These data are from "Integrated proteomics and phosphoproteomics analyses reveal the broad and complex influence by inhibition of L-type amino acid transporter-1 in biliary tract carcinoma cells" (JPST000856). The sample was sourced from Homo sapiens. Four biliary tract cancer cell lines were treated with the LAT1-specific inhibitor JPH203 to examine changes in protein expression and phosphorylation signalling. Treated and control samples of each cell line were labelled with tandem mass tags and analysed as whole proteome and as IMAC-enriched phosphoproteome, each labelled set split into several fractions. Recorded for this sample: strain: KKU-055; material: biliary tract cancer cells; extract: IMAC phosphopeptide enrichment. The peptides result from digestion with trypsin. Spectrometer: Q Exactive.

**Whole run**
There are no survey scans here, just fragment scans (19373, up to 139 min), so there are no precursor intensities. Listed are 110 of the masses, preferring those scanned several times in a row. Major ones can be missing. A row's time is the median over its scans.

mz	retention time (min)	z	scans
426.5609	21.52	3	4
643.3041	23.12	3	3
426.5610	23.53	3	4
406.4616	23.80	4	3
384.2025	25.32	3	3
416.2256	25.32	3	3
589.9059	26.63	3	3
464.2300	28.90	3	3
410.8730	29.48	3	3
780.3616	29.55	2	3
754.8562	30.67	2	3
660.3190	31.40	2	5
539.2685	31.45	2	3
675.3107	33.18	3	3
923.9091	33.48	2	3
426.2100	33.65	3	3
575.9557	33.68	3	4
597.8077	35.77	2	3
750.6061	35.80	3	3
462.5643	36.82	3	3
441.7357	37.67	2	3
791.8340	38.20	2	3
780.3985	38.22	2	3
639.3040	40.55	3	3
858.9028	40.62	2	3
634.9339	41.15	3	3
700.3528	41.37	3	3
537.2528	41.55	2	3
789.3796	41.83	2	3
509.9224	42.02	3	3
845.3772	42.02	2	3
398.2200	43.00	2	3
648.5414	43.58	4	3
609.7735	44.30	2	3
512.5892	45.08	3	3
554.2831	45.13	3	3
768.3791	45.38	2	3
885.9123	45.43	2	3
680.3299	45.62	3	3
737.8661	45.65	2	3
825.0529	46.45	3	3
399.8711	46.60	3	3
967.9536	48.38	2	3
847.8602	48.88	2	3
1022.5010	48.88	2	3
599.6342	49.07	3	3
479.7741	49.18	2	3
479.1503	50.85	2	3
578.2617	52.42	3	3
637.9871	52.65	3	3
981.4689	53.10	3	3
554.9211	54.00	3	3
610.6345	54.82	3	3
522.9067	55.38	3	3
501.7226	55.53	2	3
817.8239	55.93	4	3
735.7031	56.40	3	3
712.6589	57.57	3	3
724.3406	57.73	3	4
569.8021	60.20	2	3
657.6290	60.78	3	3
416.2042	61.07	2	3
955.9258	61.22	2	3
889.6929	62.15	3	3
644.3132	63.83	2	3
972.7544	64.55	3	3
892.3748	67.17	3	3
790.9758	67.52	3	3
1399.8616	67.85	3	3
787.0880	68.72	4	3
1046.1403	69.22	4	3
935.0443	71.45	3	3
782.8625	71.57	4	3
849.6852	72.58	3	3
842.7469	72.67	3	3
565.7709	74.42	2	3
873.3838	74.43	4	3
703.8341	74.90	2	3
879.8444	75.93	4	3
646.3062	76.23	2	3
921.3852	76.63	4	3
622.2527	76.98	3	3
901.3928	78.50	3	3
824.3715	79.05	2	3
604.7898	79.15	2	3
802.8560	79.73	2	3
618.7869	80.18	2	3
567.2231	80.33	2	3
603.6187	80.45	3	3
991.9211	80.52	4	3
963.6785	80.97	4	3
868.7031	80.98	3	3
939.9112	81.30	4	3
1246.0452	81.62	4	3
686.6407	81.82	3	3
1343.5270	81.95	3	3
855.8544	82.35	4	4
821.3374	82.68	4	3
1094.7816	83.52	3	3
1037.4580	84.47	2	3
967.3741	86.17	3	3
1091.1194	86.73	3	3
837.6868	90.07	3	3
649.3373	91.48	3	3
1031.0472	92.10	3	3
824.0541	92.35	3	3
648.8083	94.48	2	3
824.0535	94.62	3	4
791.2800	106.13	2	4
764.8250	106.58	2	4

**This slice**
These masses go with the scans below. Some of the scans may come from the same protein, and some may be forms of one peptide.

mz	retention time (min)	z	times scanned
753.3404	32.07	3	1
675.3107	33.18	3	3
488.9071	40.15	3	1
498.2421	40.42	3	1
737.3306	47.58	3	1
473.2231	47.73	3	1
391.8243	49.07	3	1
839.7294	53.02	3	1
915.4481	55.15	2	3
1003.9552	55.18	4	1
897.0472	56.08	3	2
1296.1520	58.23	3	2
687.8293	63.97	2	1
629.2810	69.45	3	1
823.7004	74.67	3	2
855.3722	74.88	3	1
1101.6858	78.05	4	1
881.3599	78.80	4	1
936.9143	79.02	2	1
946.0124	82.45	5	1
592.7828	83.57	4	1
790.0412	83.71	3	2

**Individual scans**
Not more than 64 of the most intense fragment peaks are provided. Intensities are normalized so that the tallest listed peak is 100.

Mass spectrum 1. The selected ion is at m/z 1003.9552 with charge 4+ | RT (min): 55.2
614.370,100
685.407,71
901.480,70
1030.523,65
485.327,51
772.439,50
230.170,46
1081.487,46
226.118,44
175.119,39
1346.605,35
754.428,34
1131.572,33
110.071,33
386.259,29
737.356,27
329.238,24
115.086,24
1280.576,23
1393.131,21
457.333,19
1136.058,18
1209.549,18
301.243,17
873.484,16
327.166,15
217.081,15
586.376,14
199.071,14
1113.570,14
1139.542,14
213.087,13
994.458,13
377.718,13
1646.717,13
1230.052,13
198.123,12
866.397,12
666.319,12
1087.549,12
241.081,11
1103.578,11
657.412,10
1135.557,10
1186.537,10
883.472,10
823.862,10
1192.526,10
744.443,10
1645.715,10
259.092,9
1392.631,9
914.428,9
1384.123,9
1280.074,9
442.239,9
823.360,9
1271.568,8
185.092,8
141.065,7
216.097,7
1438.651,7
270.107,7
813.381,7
Peak identities: 175.119 [y1 +R]; 226.118 [y3²⁺ +FE]; 666.319 [y5 +SQ]; 737.356 [y6 +A]; 866.397 [y7 +E]; 994.458 [y8 +Q]; 1081.487 [y9 +S]; 1209.549 [y10 +Q]; 1346.605 [y11 +H]; 1645.715 [y14 +PSD]; 823.360 [y14²⁺]; 329.238 [b1 +(+229.16)-V]; 386.259 [b2 +G]; 485.327 [b3 +V]; 614.370 [b4 +E]; 685.407 [b5 +A]; 772.439 [b6 +S]; 901.480 [b7 +E]; 1030.523 [b8 +E]; 1131.572 [b9 +T]; 1192.526 [y10-NH3]; 1280.074 [y24-H3PO4²⁺]; 1392.631 [y26-H3PO4²⁺]; 754.428 [b6-H2O]; 883.472 [b7-H2O]; 1113.570 [b9-H2O]; 1135.557 [b21-H3PO4²⁺]; 301.243 [a1]; 457.333 [a3]; 586.376 [a4]; 657.412 [a5]; 744.443 [a6]; 873.484 [a7]; 1103.578 [a9]; 185.092 [PS internal]; 199.071 [SE-H2O internal]; 216.097 [QS internal]; 217.081 [SE internal]; 241.081 [EE-H2O internal]; 259.092 [EE internal]; 327.166 [TPQ internal]; 110.071 [H immonium]; 230.170 [whole tag]; 823.862 [y14²⁺ 13C]; 1136.058 [b21-H3PO4²⁺ 13C]; 1280.576 [y24-H3PO4²⁺ 13C]; 1393.131 [y26-H3PO4²⁺ 13C]; 1646.717 [y14 13C]
Proposed sequence: (+229.16)-VGVEASEETPQTSSSSARPGT(+79.97)PSDHQSQEASQFER, probability 0.25; or (+229.16)-VGVEASEETPQTS(+79.97)SSSARPGTPSDHQSQEASQFER, probability 0.15; or (+229.16)-VGVEASEETPQTSS(+79.97)SSARPGTPSDHQSQEASQFER, probability 0.15; or (+229.16)-VGVEASEETPQTSSS(+79.97)SARPGTPSDHQSQEASQFER, probability 0.15
Positional isomers that this scan does not fully resolve.
Protein: GRB10-interacting GYF protein 2 (GIGYF2, Q6Y7W6), if the peptide is right

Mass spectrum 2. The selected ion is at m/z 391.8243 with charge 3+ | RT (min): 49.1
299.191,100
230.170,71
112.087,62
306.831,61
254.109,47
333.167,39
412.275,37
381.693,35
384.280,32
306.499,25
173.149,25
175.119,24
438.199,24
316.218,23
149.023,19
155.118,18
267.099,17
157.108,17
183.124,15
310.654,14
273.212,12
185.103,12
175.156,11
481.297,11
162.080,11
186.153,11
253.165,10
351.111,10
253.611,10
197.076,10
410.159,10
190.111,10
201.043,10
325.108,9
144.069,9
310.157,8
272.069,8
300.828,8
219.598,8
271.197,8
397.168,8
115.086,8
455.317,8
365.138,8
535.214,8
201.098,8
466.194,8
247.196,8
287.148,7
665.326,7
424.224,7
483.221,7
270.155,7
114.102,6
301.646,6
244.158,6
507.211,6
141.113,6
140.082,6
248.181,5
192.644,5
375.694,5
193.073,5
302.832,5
Peak identities: nothing assigned
Proposed sequence: no confident match

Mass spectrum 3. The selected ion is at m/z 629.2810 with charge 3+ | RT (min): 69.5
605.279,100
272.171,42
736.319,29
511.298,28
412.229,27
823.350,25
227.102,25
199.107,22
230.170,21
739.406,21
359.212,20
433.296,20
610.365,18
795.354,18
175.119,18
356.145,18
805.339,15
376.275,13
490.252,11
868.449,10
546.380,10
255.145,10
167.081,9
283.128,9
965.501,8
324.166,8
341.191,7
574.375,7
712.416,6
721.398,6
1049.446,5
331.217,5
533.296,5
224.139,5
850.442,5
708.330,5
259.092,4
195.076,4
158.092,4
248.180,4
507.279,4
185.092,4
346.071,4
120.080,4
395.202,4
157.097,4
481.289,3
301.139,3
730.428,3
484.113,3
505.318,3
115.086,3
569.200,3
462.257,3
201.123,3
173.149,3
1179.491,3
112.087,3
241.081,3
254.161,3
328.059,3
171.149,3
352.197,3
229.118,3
Peak identities: 175.119 [y1 +R]; 272.171 [y2 +P]; 359.212 [b1 +(+229.16)-E]; 490.252 [b2 +M]; 605.279 [b3 +D]; 736.319 [b4 +M]; 823.350 [b5 +S]; 1049.446 [b7 +PE]; 158.092 [y1-NH3]; 254.161 [y2-H2O]; 255.145 [y2-NH3]; 341.191 [y3-H3PO4]; 412.229 [y4-H3PO4]; 511.298 [y5-H3PO4]; 610.365 [y6-H3PO4]; 739.406 [y7-H3PO4]; 868.449 [y8-H3PO4]; 965.501 [y9-H3PO4]; 805.339 [b5-H2O]; 331.217 [a1]; 462.257 [a2]; 795.354 [a5]; 157.097 [SP-CO internal]; 167.081 [SP-H2O internal]; 185.092 [SP internal]; 199.107 [PE-CO internal]; 201.123 [EV-CO internal]; 227.102 [PE internal]; 229.118 [EV internal]; 241.081 [EE-H2O internal]; 259.092 [EE internal]; 356.145 [PEE internal]; 112.087 [R-NH3 immonium]; 230.170 [whole tag]
Proposed sequence: (+229.16)-EMDMSPEEVVAS(+79.97)PR, probability 0.99
Protein: E3 ubiquitin-protein ligase TRIM32 (TRIM32, Q13049)

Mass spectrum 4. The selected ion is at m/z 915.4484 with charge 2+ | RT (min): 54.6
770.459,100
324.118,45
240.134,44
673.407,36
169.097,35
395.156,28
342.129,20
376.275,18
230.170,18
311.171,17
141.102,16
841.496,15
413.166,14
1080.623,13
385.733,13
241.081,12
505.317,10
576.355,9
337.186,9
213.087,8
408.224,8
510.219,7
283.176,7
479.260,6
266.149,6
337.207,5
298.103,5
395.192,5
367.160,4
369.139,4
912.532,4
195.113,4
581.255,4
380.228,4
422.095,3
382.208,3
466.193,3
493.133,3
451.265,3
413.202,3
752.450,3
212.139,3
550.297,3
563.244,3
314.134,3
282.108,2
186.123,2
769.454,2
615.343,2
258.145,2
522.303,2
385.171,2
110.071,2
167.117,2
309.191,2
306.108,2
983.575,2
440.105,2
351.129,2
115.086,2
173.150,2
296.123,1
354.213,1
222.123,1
Peak identities: 376.275 [y1 +K(+229.16)]; 505.317 [y2 +E]; 576.355 [y3 +A]; 673.407 [y4 +P]; 770.459 [y5 +P]; 841.496 [y6 +A]; 912.532 [y7 +A]; 983.575 [y8 +A]; 1080.623 [y9 +P]; 440.105 [b3 +(+42.01)-S(+79.97)ET]; 752.450 [y5-H2O]; 241.081 [b2-H3PO4]; 342.129 [b3-H3PO4]; 422.095 [b3-H2O]; 413.166 [b4-H3PO4]; 493.133 [b4-H2O]; 510.219 [b5-H3PO4]; 581.255 [b6-H3PO4]; 141.102 [AP-CO internal]; 167.117 [PP-CO internal]; 169.097 [AP internal]; 195.113 [PP internal]; 240.134 [APA internal]; 266.149 [APP internal]; 311.171 [APAA internal]; 337.186 [PAAP internal]; 395.192 [PPAE internal]; 408.224 [PAAPA internal]; 479.260 [PAAPAA internal]; 230.170 [whole tag]
Proposed sequence: (+42.01)-S(+79.97)ETAPAAPAAAPPAEK(+229.16), probability 0.85; or (+42.01)-SET(+79.97)APAAPAAAPPAEK(+229.16), probability 0.15
Positional isomers that this scan does not fully resolve.
Protein: Histone H1.2 (H1-2, P16403)

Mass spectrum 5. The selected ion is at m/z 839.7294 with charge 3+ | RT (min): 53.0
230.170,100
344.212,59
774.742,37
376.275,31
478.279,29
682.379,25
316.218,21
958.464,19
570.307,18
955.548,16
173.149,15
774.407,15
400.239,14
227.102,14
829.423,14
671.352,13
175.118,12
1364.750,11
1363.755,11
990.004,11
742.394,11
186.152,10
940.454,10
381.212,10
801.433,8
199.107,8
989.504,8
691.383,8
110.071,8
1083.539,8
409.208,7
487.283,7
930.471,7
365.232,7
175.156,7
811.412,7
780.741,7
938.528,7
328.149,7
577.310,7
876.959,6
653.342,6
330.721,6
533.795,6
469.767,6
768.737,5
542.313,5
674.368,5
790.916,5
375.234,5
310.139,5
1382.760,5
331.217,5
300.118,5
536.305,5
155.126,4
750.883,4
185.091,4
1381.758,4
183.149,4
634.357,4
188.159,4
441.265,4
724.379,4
Peak identities: 376.275 [y1 +K(+229.16)]; 330.721 [y3²⁺ +QR]; 344.212 [b1 +(+229.16)-N]; 441.265 [b2 +P]; 570.307 [b3 +E]; 671.352 [b4 +T]; 742.394 [b5 +A]; 829.423 [b6 +S]; 958.464 [b7 +E]; 365.232 [y4-H3PO4²⁺]; 955.548 [y6-H3PO4]; 478.279 [y6-H3PO4²⁺]; 653.342 [b4-H2O]; 724.379 [b5-H2O]; 811.412 [b6-H2O]; 940.454 [b7-H2O]; 316.218 [a1]; 542.313 [a3]; 801.433 [a6]; 930.471 [a7]; 310.139 [PET-H2O internal]; 328.149 [PET internal]; 230.170 [whole tag]
Proposed sequence: (+229.16)-NPETASEPLS(+79.97)EPES(+79.97)QRK(+229.16), probability 0.85; or (+229.16)-NPETAS(+79.97)EPLSEPES(+79.97)QRK(+229.16), probability 0.15
Positional isomers that this scan does not fully resolve.
Protein: Mitoguardin 2 (MIGA2, Q7L4E1)

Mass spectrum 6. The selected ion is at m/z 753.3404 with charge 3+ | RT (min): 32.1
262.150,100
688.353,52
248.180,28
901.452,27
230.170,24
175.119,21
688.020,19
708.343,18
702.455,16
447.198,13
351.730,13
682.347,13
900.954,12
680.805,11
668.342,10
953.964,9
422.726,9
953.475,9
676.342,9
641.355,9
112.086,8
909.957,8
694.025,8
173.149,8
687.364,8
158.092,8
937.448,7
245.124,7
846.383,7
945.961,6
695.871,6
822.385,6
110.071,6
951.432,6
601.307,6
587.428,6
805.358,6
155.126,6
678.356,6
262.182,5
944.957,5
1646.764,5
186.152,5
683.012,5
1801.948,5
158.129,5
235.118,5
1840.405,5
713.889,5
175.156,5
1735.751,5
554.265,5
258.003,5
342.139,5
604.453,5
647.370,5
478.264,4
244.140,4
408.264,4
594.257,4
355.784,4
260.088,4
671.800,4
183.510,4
Peak identities: 175.119 [y1 +R]; 262.150 [y2 +S]; 708.343 [y6]; 822.385 [y7 +N]; 951.432 [y8 +E]; 554.265 [y9²⁺ +R]; 587.428 [b1 +(+229.16)-K(+229.16)]; 702.455 [b2 +D]; 351.730 [b2²⁺]; 158.092 [y1-NH3]; 244.140 [y2-H2O]; 245.124 [y2-NH3]; 594.257 [y5-NH3]; 805.358 [y7-NH3]; 447.198 [PPHD internal]; 110.071 [H immonium]; 112.086 [R-NH3 immonium]; 230.170 [whole tag]
Proposed sequence: (+229.16)-K(+229.16)DS(+79.97)S(+79.97)DRENPPHDSR, probability 0.99
Protein: Protein Jade-3 (JADE3, Q92613)

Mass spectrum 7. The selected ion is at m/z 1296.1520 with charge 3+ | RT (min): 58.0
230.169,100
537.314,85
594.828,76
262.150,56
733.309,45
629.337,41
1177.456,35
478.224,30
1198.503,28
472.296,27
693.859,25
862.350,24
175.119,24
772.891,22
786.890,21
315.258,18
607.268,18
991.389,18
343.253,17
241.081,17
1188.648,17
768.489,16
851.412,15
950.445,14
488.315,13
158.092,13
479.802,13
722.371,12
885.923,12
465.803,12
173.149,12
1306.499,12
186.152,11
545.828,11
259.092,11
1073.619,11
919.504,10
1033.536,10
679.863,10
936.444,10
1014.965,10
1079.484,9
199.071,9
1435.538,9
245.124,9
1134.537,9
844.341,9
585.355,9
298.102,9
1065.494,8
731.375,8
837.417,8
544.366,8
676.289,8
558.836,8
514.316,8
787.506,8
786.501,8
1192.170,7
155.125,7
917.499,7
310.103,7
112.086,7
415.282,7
Peak identities: nothing assigned
Proposed sequence: unassigned

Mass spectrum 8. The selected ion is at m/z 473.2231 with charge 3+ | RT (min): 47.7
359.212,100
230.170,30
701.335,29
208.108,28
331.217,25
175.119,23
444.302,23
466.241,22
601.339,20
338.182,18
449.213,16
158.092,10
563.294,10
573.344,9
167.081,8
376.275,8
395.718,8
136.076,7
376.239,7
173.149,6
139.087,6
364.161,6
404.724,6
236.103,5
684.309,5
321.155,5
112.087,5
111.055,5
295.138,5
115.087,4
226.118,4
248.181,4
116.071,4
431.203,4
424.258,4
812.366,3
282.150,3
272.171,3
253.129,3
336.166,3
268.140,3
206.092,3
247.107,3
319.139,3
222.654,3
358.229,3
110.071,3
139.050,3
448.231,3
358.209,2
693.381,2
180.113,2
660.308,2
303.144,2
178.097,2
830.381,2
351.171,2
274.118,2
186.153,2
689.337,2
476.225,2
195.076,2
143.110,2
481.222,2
Peak identities: 175.119 [y1 +R]; 338.182 [y2 +Y]; 466.241 [y3 +Q]; 563.294 [y4 +P]; 282.150 [y4²⁺]; 359.212 [b1 +(+229.16)-E]; 601.339 [b3 +IE]; 158.092 [y1-NH3]; 321.155 [y2-NH3]; 448.231 [y3-H2O]; 449.213 [y3-NH3]; 331.217 [a1]; 444.302 [a2]; 573.344 [a3]; 226.118 [PQ internal]; 112.087 [R-NH3 immonium]; 136.076 [Y immonium]; 230.170 [whole tag]
Proposed sequence: (+229.16)-EIESS(+79.97)PQYR, probability 0.80; or (+229.16)-EIES(+79.97)SPQYR, probability 0.20
Positional isomers that this scan does not fully resolve.
Protein: Ataxin-2-like protein (ATXN2L, Q8WWM7)

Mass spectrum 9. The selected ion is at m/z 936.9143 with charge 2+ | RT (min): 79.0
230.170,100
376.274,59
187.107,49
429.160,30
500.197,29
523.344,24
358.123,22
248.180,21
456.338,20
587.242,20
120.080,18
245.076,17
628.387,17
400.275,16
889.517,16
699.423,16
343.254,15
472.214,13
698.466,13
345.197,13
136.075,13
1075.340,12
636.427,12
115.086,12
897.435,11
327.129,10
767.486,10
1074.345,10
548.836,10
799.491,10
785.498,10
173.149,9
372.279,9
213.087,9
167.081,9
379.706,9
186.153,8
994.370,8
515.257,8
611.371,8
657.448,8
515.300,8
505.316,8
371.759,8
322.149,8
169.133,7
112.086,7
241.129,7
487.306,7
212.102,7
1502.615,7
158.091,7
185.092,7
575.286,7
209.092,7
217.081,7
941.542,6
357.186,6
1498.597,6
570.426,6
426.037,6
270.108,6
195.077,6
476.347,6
Peak identities: 376.274 [y1 +K(+229.16)]; 523.344 [y2 +F]; 636.427 [y3 +L]; 799.491 [y4 +Y]; 357.186 [b3 +(+42.01)-GTR]; 472.214 [b4 +D]; 587.242 [b5 +D]; 1074.345 [b8 +EY(+79.97)D]; 112.086 [R-NH3 immonium]; 120.080 [F immonium]; 136.075 [Y immonium]; 230.170 [whole tag]; 1075.340 [b8 13C]
Proposed sequence: (+42.01)-GTRDDEY(+79.97)DYLFK(+229.16), probability 0.95
Protein: Ras-related protein Rab-11B (RAB11B, Q15907) (or a close relative)

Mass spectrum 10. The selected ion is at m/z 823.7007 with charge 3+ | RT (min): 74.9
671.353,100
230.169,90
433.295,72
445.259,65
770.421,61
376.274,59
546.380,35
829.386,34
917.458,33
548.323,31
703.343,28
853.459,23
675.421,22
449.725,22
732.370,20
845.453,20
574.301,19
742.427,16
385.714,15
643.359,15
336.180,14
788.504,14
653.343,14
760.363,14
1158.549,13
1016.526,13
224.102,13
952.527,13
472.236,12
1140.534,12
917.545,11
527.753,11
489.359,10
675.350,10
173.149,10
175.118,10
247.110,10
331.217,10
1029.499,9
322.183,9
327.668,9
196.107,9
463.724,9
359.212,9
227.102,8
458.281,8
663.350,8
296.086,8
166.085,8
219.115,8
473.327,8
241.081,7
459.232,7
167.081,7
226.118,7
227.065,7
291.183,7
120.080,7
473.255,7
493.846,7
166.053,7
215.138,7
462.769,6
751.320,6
Peak identities: 376.274 [y1 +K(+229.16)]; 433.295 [y2 +G]; 548.323 [y3 +D]; 663.350 [y4 +D]; 331.217 [b1 +(+229.16)-T]; 445.259 [b2 +N]; 671.353 [b4 +PE]; 770.421 [b5 +V]; 917.458 [b6 +M(+15.99)]; 1016.526 [b7 +V]; 732.370 [y5-H3PO4]; 845.453 [y6-H3PO4]; 653.343 [b4-H2O]; 853.459 [b6-CH4SO]; 952.527 [b7-CH4SO]; 643.359 [a4]; 742.427 [a5]; 219.115 [VM(+15.99)-CO internal]; 227.102 [PE internal]; 247.110 [VM(+15.99) internal]; 230.169 [whole tag]
Proposed sequence: (+229.16)-TNPEVM(+15.99)VVES(+79.97)DLS(+79.97)DDGK(+229.16), probability 0.99
Protein: Cell division cycle-associated 7-like protein (CDCA7L, Q96GN5)

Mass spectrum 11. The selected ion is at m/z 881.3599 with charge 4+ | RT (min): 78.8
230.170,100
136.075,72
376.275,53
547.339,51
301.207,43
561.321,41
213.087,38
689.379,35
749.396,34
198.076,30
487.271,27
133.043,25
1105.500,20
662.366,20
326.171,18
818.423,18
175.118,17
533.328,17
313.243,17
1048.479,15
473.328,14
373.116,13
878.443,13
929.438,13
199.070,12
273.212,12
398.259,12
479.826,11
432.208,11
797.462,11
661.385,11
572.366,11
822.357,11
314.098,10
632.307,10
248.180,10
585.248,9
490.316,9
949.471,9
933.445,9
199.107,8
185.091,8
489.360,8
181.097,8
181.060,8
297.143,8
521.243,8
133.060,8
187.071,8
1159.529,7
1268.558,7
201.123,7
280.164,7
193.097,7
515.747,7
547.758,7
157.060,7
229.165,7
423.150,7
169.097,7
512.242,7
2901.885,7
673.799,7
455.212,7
Peak identities: 376.275 [y1 +K(+229.16)]; 490.316 [y2 +N]; 547.339 [y3 +G]; 662.366 [y4 +D]; 749.396 [y5 +S]; 878.443 [y6 +E]; 949.471 [y7 +A]; 301.207 [b1 +(+229.16)-A]; 398.259 [b2 +P]; 561.321 [b3 +Y]; 689.379 [b4 +Q]; 818.423 [b5 +E]; 933.445 [b6 +N(+0.98)]; 1048.479 [b7 +D]; 1105.500 [b8 +G]; 273.212 [a1]; 533.328 [a3]; 661.385 [a4]; 185.091 [PD-CO internal]; 213.087 [PD internal]; 326.171 [PDL internal]; 373.116 [C(+57.02)PD internal]; 455.212 [PDLE internal]; 133.043 [C(cam) immonium]; 136.075 [Y immonium]; 230.170 [whole tag]
Proposed sequence: (+229.16)-APYQEN(+0.98)DGY(+79.97)C(+57.02)PDLELS(+79.97)DSEAESDGNK(+229.16), probability 0.90
Protein: Protein Jade-3 (JADE3, Q92613)

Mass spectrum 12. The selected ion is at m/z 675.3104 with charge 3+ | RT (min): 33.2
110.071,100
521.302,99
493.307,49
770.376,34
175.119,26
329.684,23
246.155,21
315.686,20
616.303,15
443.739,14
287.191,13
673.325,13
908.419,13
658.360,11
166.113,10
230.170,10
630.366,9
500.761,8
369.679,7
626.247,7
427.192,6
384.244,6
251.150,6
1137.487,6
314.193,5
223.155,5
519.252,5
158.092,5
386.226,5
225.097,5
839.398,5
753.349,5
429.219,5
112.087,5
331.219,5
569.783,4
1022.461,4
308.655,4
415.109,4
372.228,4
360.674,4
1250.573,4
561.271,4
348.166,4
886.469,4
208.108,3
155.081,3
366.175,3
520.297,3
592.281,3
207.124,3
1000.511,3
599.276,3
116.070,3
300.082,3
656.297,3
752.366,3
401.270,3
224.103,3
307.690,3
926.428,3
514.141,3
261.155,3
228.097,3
Peak identities: 175.119 [y1 +R]; 246.155 [y2 +A]; 519.252 [y5 +GSE]; 616.303 [y6 +P]; 308.655 [y6²⁺]; 673.325 [y7 +G]; 770.376 [y8 +P]; 287.191 [b1 +(+229.16)-G]; 384.244 [b2 +P]; 521.302 [b3 +H]; 261.155 [b3²⁺]; 658.360 [b4 +H]; 329.684 [b4²⁺]; 386.226 [b5²⁺ +L]; 886.469 [b6 +D]; 443.739 [b6²⁺]; 1000.511 [b7 +N]; 500.761 [b7²⁺]; 158.092 [y1-NH3]; 599.276 [y6-NH3]; 656.297 [y7-NH3]; 752.366 [y8-H2O]; 839.398 [y9-H3PO4]; 926.428 [y10-H3PO4]; 493.307 [a3]; 630.366 [a4]; 155.081 [PG internal]; 223.155 [HL-CO internal]; 251.150 [HL internal]; 366.175 [HLD internal]; 110.071 [H immonium]; 112.087 [R-NH3 immonium]; 230.170 [whole tag]
Proposed sequence: (+229.16)-GPHHLDNSS(+79.97)PGPGSEAR, probability 0.95
Protein: Ataxin-2-like protein (ATXN2L, Q8WWM7)

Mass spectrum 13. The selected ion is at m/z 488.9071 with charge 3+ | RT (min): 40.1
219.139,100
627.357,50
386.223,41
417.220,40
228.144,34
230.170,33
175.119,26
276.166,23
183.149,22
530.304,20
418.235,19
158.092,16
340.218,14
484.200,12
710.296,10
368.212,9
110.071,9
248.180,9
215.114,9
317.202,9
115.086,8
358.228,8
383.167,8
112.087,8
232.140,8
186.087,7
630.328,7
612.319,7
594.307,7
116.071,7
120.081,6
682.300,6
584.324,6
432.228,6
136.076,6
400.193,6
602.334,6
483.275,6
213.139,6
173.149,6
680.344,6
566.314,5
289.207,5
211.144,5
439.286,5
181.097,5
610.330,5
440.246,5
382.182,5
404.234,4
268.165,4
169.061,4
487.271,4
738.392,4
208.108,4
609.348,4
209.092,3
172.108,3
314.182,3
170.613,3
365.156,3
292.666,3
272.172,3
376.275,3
Peak identities: 175.119 [y1 +R]; 232.140 [y2 +G]; 417.220 [y4 +GQ]; 530.304 [y5 +I]; 627.357 [y6 +P]; 314.182 [y6²⁺]; 317.202 [b1 +(+229.16)-S]; 484.200 [b2 +S(+79.97)]; 710.296 [b4 +PE]; 158.092 [y1-NH3]; 215.114 [y2-NH3]; 400.193 [y4-NH3]; 610.330 [y6-NH3]; 738.392 [y7-NH3]; 386.223 [b2-H3PO4]; 483.275 [b3-H3PO4]; 612.319 [b4-H3PO4]; 289.207 [a1]; 682.300 [a4]; 268.165 [PIG internal]; 112.087 [R-NH3 immonium]; 230.170 [whole tag]
Proposed sequence: (+229.16)-SS(+79.97)PEQPIGQGR, probability 0.98
Protein: Integrator complex subunit 1 (INTS1, Q8N201)

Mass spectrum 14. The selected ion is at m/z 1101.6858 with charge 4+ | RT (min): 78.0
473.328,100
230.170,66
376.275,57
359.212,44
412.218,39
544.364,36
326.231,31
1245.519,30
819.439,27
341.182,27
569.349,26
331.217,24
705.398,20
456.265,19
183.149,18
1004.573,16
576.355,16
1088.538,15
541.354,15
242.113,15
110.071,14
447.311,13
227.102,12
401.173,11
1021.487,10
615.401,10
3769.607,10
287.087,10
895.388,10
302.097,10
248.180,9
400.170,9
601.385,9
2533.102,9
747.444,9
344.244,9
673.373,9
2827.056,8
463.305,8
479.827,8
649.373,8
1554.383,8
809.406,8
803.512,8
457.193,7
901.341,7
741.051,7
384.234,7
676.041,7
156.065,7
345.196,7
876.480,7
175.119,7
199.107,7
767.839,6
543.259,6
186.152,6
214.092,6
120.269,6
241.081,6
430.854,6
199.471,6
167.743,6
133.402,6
Peak identities: 376.275 [y1 +K(+229.16)]; 447.311 [y2 +A]; 576.355 [y3 +E]; 705.398 [y4 +E]; 819.439 [y5 +N]; 359.212 [b1 +(+229.16)-E]; 456.265 [b2 +P]; 569.349 [b3 +I]; 1021.487 [b15²⁺]; 331.217 [a1]; 541.354 [a3]; 302.097 [DEG internal]; 110.071 [H immonium]; 230.170 [whole tag]
Proposed sequence: (+229.16)-EPIPEEQEMDFRPVDEGEEC(+57.02)S(+79.97)DS(+79.97)EGS(+79.97)HNEEAK(+229.16), probability 0.70
Protein: GRB10-interacting GYF protein 2 (GIGYF2, Q6Y7W6), if the peptide is right

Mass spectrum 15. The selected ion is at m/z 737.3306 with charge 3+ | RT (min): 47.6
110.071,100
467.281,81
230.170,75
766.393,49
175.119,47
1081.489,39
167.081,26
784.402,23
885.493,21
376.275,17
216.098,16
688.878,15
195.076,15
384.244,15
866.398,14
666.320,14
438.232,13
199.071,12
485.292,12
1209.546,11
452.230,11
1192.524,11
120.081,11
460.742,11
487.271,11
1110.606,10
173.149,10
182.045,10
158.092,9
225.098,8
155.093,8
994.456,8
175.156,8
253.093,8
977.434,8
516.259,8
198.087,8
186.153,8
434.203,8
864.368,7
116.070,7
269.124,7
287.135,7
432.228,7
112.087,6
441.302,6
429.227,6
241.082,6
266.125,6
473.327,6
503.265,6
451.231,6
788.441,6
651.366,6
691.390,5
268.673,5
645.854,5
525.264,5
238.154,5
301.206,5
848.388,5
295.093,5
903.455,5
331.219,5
Peak identities: 175.119 [y1 +R]; 451.231 [y3 +FE]; 666.320 [y5 +SQ]; 866.398 [y7 +EA]; 994.456 [y8 +Q]; 1081.489 [y9 +S]; 1209.546 [y10 +Q]; 384.244 [b2 +(+229.16)-PG]; 485.292 [b3 +T]; 864.368 [b6 +PS(+79.97)D]; 158.092 [y1-NH3]; 287.135 [y2-NH3]; 434.203 [y3-NH3]; 848.388 [y7-H2O]; 977.434 [y8-NH3]; 1192.524 [y10-NH3]; 467.281 [b3-H2O]; 651.366 [b5-H3PO4]; 766.393 [b6-H3PO4]; 903.455 [b7-H3PO4]; 452.230 [b7-H3PO4²⁺]; 516.259 [b8-H3PO4²⁺]; 198.087 [QS-H2O internal]; 216.098 [QS internal]; 225.098 [DH-CO internal]; 253.093 [DH internal]; 266.125 [HQ internal]; 110.071 [H immonium]; 112.087 [R-NH3 immonium]; 120.081 [F immonium]; 230.170 [whole tag]
Proposed sequence: (+229.16)-PGTPS(+79.97)DHQSQEASQFER, probability 0.75; or (+229.16)-PGT(+79.97)PSDHQSQEASQFER, probability 0.25
Positional isomers that this scan does not fully resolve.
Protein: GRB10-interacting GYF protein 2 (GIGYF2, Q6Y7W6)

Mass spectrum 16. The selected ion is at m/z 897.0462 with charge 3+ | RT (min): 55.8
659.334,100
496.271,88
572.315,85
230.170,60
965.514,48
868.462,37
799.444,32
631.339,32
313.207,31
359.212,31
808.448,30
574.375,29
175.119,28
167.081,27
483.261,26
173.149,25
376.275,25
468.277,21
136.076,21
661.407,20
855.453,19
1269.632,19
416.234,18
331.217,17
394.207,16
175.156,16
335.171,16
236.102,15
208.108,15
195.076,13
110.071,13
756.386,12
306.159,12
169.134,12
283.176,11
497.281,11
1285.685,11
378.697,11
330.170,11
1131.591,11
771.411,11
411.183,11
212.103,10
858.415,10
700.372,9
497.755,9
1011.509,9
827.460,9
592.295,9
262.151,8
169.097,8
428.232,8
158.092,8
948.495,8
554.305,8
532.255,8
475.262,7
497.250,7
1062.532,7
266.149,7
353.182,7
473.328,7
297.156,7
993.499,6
Peak identities: 175.119 [y1 +R]; 262.151 [y2 +S]; 475.262 [y5 +GGV]; 572.315 [y6 +P]; 700.372 [y7 +Q]; 771.411 [y8 +A]; 868.462 [y9 +P]; 965.514 [y10 +P]; 483.261 [y10²⁺]; 359.212 [b1 +(+229.16)-E]; 496.271 [b2 +H]; 659.334 [b3 +Y]; 330.170 [b3²⁺]; 756.386 [b4 +P]; 378.697 [b4²⁺]; 855.453 [b5 +V]; 428.232 [b5²⁺]; 158.092 [y1-NH3]; 554.305 [y6-H2O]; 948.495 [y10-NH3]; 1131.591 [y12-H3PO4]; 1011.509 [b7-H3PO4]; 331.217 [a1]; 468.277 [a2]; 631.339 [a3]; 827.460 [a5]; 169.097 [PA internal]; 212.103 [PGG internal]; 266.149 [PPA internal]; 297.156 [PAQ internal]; 394.207 [PPAQ internal]; 497.250 [HYPV internal]; 110.071 [H immonium]; 136.076 [Y immonium]; 230.170 [whole tag]
Proposed sequence: (+229.16)-EHYPVSS(+79.97)PSS(+79.97)PS(+79.97)PPAQPGGVSR, probability 0.55; or (+229.16)-EHYPVSS(+79.97)PS(+79.97)SPS(+79.97)PPAQPGGVSR, probability 0.15; or (+229.16)-EHYPVSSPS(+79.97)S(+79.97)PS(+79.97)PPAQPGGVSR, probability 0.10; or (+229.16)-EHYPVS(+79.97)SPSS(+79.97)PS(+79.97)PPAQPGGVSR, probability 0.10
Positional isomers that this scan does not fully resolve.
Protein: Ankyrin repeat domain-containing protein 17 (ANKRD17, O75179)

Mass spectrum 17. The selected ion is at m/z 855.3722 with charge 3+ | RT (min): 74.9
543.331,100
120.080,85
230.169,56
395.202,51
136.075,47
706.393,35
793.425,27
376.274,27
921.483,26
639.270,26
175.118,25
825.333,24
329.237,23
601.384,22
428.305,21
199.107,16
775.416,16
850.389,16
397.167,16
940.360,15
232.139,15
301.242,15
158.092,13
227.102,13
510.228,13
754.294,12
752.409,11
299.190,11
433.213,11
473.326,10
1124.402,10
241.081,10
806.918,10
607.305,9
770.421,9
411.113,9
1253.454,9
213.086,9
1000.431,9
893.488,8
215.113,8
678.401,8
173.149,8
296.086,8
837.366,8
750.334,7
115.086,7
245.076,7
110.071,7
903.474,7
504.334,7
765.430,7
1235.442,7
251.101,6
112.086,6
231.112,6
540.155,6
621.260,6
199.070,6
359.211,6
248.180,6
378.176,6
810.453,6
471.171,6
Peak identities: 175.118 [y1 +R]; 232.139 [y2 +G]; 433.213 [y5 +GSG]; 750.334 [y8 +STE]; 837.366 [y9 +S]; 1000.431 [y10 +Y]; 397.167 [b1 +(+229.16)-S(+79.97)]; 607.305 [b3 +PL]; 850.389 [b5 +QD]; 158.092 [y1-NH3]; 215.113 [y2-NH3]; 752.409 [b5-H3PO4]; 471.171 [PEED internal]; 112.086 [R-NH3 immonium]; 120.080 [F immonium]; 136.075 [Y immonium]; 230.169 [whole tag]
Proposed sequence: (+229.16)-S(+79.97)PLQDPFPEEDYSSTEGSGGR, probability 0.90
Protein: Interferon alpha/beta receptor 2 (IFNAR2, P48551)

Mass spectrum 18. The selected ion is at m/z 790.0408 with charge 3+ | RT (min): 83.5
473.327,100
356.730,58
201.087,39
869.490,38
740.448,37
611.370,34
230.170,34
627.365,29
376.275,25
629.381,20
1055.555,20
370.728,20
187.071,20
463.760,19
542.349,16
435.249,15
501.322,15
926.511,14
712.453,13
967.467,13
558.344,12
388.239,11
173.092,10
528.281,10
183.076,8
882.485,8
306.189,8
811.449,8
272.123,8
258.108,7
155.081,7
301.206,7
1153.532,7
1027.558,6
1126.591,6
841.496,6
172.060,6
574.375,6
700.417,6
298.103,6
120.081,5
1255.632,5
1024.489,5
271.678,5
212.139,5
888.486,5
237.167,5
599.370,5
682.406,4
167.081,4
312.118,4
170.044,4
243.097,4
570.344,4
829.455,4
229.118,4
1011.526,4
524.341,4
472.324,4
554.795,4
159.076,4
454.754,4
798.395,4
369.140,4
Peak identities: nothing assigned
Proposed sequence: none found

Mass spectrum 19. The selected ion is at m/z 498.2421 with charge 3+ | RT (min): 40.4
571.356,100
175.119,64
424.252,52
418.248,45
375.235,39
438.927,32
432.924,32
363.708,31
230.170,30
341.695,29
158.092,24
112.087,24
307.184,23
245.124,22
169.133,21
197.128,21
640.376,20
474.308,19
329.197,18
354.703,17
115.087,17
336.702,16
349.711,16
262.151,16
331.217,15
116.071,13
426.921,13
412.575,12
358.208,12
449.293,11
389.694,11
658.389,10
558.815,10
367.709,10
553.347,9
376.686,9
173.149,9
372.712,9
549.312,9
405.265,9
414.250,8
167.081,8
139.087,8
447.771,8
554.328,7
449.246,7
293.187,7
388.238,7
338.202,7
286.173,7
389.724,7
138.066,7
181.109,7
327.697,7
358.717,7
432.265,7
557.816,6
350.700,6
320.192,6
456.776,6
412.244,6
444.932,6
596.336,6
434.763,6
Peak identities: 175.119 [y1 +R]; 262.151 [y2 +S]; 375.235 [y3 +L]; 474.308 [y4 +V]; 571.356 [y5 +P]; 331.217 [b1 +(+229.16)-T]; 432.265 [b2 +T]; 158.092 [y1-NH3]; 245.124 [y2-NH3]; 358.208 [y3-NH3]; 553.347 [y5-H2O]; 554.328 [y5-NH3]; 640.376 [y6-H3PO4]; 329.197 [b4-H3PO4²⁺]; 112.087 [R-NH3 immonium]; 230.170 [whole tag]
Proposed sequence: (+229.16)-TTS(+79.97)RS(+79.97)PVLSR, probability 0.90; or (+229.16)-TT(+79.97)SRS(+79.97)PVLSR, probability 0.10
Positional isomers that this scan does not fully resolve.
Protein: Mitogen-activated protein kinase kinase kinase kinase 4 (MAP4K4, O95819)

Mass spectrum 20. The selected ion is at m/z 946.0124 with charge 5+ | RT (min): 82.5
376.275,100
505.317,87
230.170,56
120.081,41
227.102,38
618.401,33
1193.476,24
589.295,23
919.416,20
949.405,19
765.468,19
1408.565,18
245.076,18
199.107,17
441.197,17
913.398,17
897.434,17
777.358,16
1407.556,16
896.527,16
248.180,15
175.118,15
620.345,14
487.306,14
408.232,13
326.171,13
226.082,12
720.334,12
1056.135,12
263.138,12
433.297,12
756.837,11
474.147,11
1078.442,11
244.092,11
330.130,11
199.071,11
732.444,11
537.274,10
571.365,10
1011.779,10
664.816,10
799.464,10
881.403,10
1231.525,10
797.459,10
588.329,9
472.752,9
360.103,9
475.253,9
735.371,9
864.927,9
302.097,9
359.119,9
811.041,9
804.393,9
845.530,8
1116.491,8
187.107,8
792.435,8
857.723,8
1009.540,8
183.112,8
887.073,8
Peak identities: nothing assigned
Proposed sequence: not identified

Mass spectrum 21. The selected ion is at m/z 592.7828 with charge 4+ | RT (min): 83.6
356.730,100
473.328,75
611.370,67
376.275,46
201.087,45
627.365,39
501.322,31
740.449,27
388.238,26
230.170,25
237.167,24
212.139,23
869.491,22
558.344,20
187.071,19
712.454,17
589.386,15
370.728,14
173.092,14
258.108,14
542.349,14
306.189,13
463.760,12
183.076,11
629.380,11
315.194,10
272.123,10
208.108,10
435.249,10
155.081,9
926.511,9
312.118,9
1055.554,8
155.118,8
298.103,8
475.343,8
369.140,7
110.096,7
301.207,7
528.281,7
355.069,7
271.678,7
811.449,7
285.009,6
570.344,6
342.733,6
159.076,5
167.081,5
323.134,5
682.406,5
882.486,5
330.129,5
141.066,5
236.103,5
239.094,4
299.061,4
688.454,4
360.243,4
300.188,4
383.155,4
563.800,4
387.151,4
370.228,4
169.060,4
Peak identities: nothing assigned
Proposed sequence: no reliable match

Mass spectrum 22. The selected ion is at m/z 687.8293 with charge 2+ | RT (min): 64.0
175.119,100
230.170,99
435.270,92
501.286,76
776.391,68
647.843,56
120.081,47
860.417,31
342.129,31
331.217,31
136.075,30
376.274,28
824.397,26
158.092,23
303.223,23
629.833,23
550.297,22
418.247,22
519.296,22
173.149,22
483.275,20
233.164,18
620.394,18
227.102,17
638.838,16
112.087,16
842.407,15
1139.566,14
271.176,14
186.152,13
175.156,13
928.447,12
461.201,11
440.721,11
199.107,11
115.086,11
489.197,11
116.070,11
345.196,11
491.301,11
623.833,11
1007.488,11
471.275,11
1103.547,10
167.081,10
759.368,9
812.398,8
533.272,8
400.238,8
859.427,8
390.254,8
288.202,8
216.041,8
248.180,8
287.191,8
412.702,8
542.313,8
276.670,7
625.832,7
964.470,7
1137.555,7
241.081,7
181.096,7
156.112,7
Peak identities: 175.119 [y1 +R]; 288.202 [y2 +I]; 435.270 [y3 +F]; 550.297 [y4 +D]; 776.391 [y6 +PE]; 331.217 [b1 +(+229.16)-T]; 418.247 [b2 +S]; 158.092 [y1-NH3]; 271.176 [y2-NH3]; 533.272 [y4-NH3]; 759.368 [y6-NH3]; 859.427 [y7-H3PO4]; 400.238 [b2-H2O]; 501.286 [b3-H3PO4]; 842.407 [b6-H3PO4]; 303.223 [a1]; 390.254 [a2]; 638.838 [prec-H3PO4²⁺]; 199.107 [PE-CO internal]; 227.102 [PE internal]; 342.129 [PED internal]; 489.197 [PEDF internal]; 112.087 [R-NH3 immonium]; 120.081 [F immonium]; 230.170 [whole tag]
Proposed sequence: (+229.16)-TST(+79.97)PEDFIR, probability 0.95
Protein: Talin-1 (TLN1, Q9Y490)

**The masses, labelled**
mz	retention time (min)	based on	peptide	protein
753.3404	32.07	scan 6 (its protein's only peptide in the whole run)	(+229.16)-K(+229.16)DS(+79.97)S(+79.97)DRENPPHDSR	JADE3 (rests on one peptide)
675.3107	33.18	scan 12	(+229.16)-GPHHLDNSS(+79.97)PGPGSEAR	ATXN2L
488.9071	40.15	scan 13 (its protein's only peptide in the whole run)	(+229.16)-SS(+79.97)PEQPIGQGR	INTS1 (rests on one peptide)
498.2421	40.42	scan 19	(+229.16)-TTS(+79.97)RS(+79.97)PVLSR (site uncertain)	MAP4K4
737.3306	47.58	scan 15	(+229.16)-PGTPS(+79.97)DHQSQEASQFER (site uncertain)	GIGYF2
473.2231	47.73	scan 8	(+229.16)-EIESS(+79.97)PQYR (site uncertain)	ATXN2L
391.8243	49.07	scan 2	no label	-
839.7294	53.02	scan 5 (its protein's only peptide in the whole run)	(+229.16)-NPETASEPLS(+79.97)EPES(+79.97)QRK(+229.16) (site uncertain)	MIGA2 (rests on one peptide)
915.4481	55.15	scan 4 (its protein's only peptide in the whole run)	(+42.01)-S(+79.97)ETAPAAPAAAPPAEK(+229.16) (site uncertain)	H1-2 (rests on one peptide)
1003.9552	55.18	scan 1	(+229.16)-VGVEASEETPQTSSSSARPGT(+79.97)PSDHQSQEASQFER (only a guess)	GIGYF2, if the peptide is right
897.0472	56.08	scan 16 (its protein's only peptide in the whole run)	(+229.16)-EHYPVSS(+79.97)PSS(+79.97)PS(+79.97)PPAQPGGVSR (site uncertain)	ANKRD17 (rests on one peptide)
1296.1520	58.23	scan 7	no label	-
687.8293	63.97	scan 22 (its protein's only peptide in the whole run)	(+229.16)-TST(+79.97)PEDFIR	TLN1 (rests on one peptide)
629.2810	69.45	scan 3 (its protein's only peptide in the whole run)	(+229.16)-EMDMSPEEVVAS(+79.97)PR	TRIM32 (rests on one peptide)
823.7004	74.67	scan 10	(+229.16)-TNPEVM(+15.99)VVES(+79.97)DLS(+79.97)DDGK(+229.16)	CDCA7L
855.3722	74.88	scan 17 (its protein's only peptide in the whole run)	(+229.16)-S(+79.97)PLQDPFPEEDYSSTEGSGGR	IFNAR2 (rests on one peptide)
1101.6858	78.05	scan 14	(+229.16)-EPIPEEQEMDFRPVDEGEEC(+57.02)S(+79.97)DS(+79.97)EGS(+79.97)HNEEAK(+229.16) (uncertain)	GIGYF2, if the peptide is right
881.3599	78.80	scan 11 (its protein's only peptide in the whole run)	(+229.16)-APYQEN(+0.98)DGY(+79.97)C(+57.02)PDLELS(+79.97)DSEAESDGNK(+229.16)	JADE3 (rests on one peptide)
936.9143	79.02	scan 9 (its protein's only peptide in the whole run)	(+42.01)-GTRDDEY(+79.97)DYLFK(+229.16)	RAB11B (or a close relative) (rests on one peptide)
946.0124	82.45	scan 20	no label	-
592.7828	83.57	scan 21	no label	-
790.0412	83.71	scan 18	no label	-

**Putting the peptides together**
- Scans 6 and 11: 2 peptides of Protein Jade-3 (JADE3, Q92613). These scans cover residues 759-784 and 791-804 of its 823 residues.
- Scans 8 and 12: 2 peptides of Ataxin-2-like protein (ATXN2L, Q8WWM7). These scans cover residues 302-310 and 383-399 of its 1075 residues.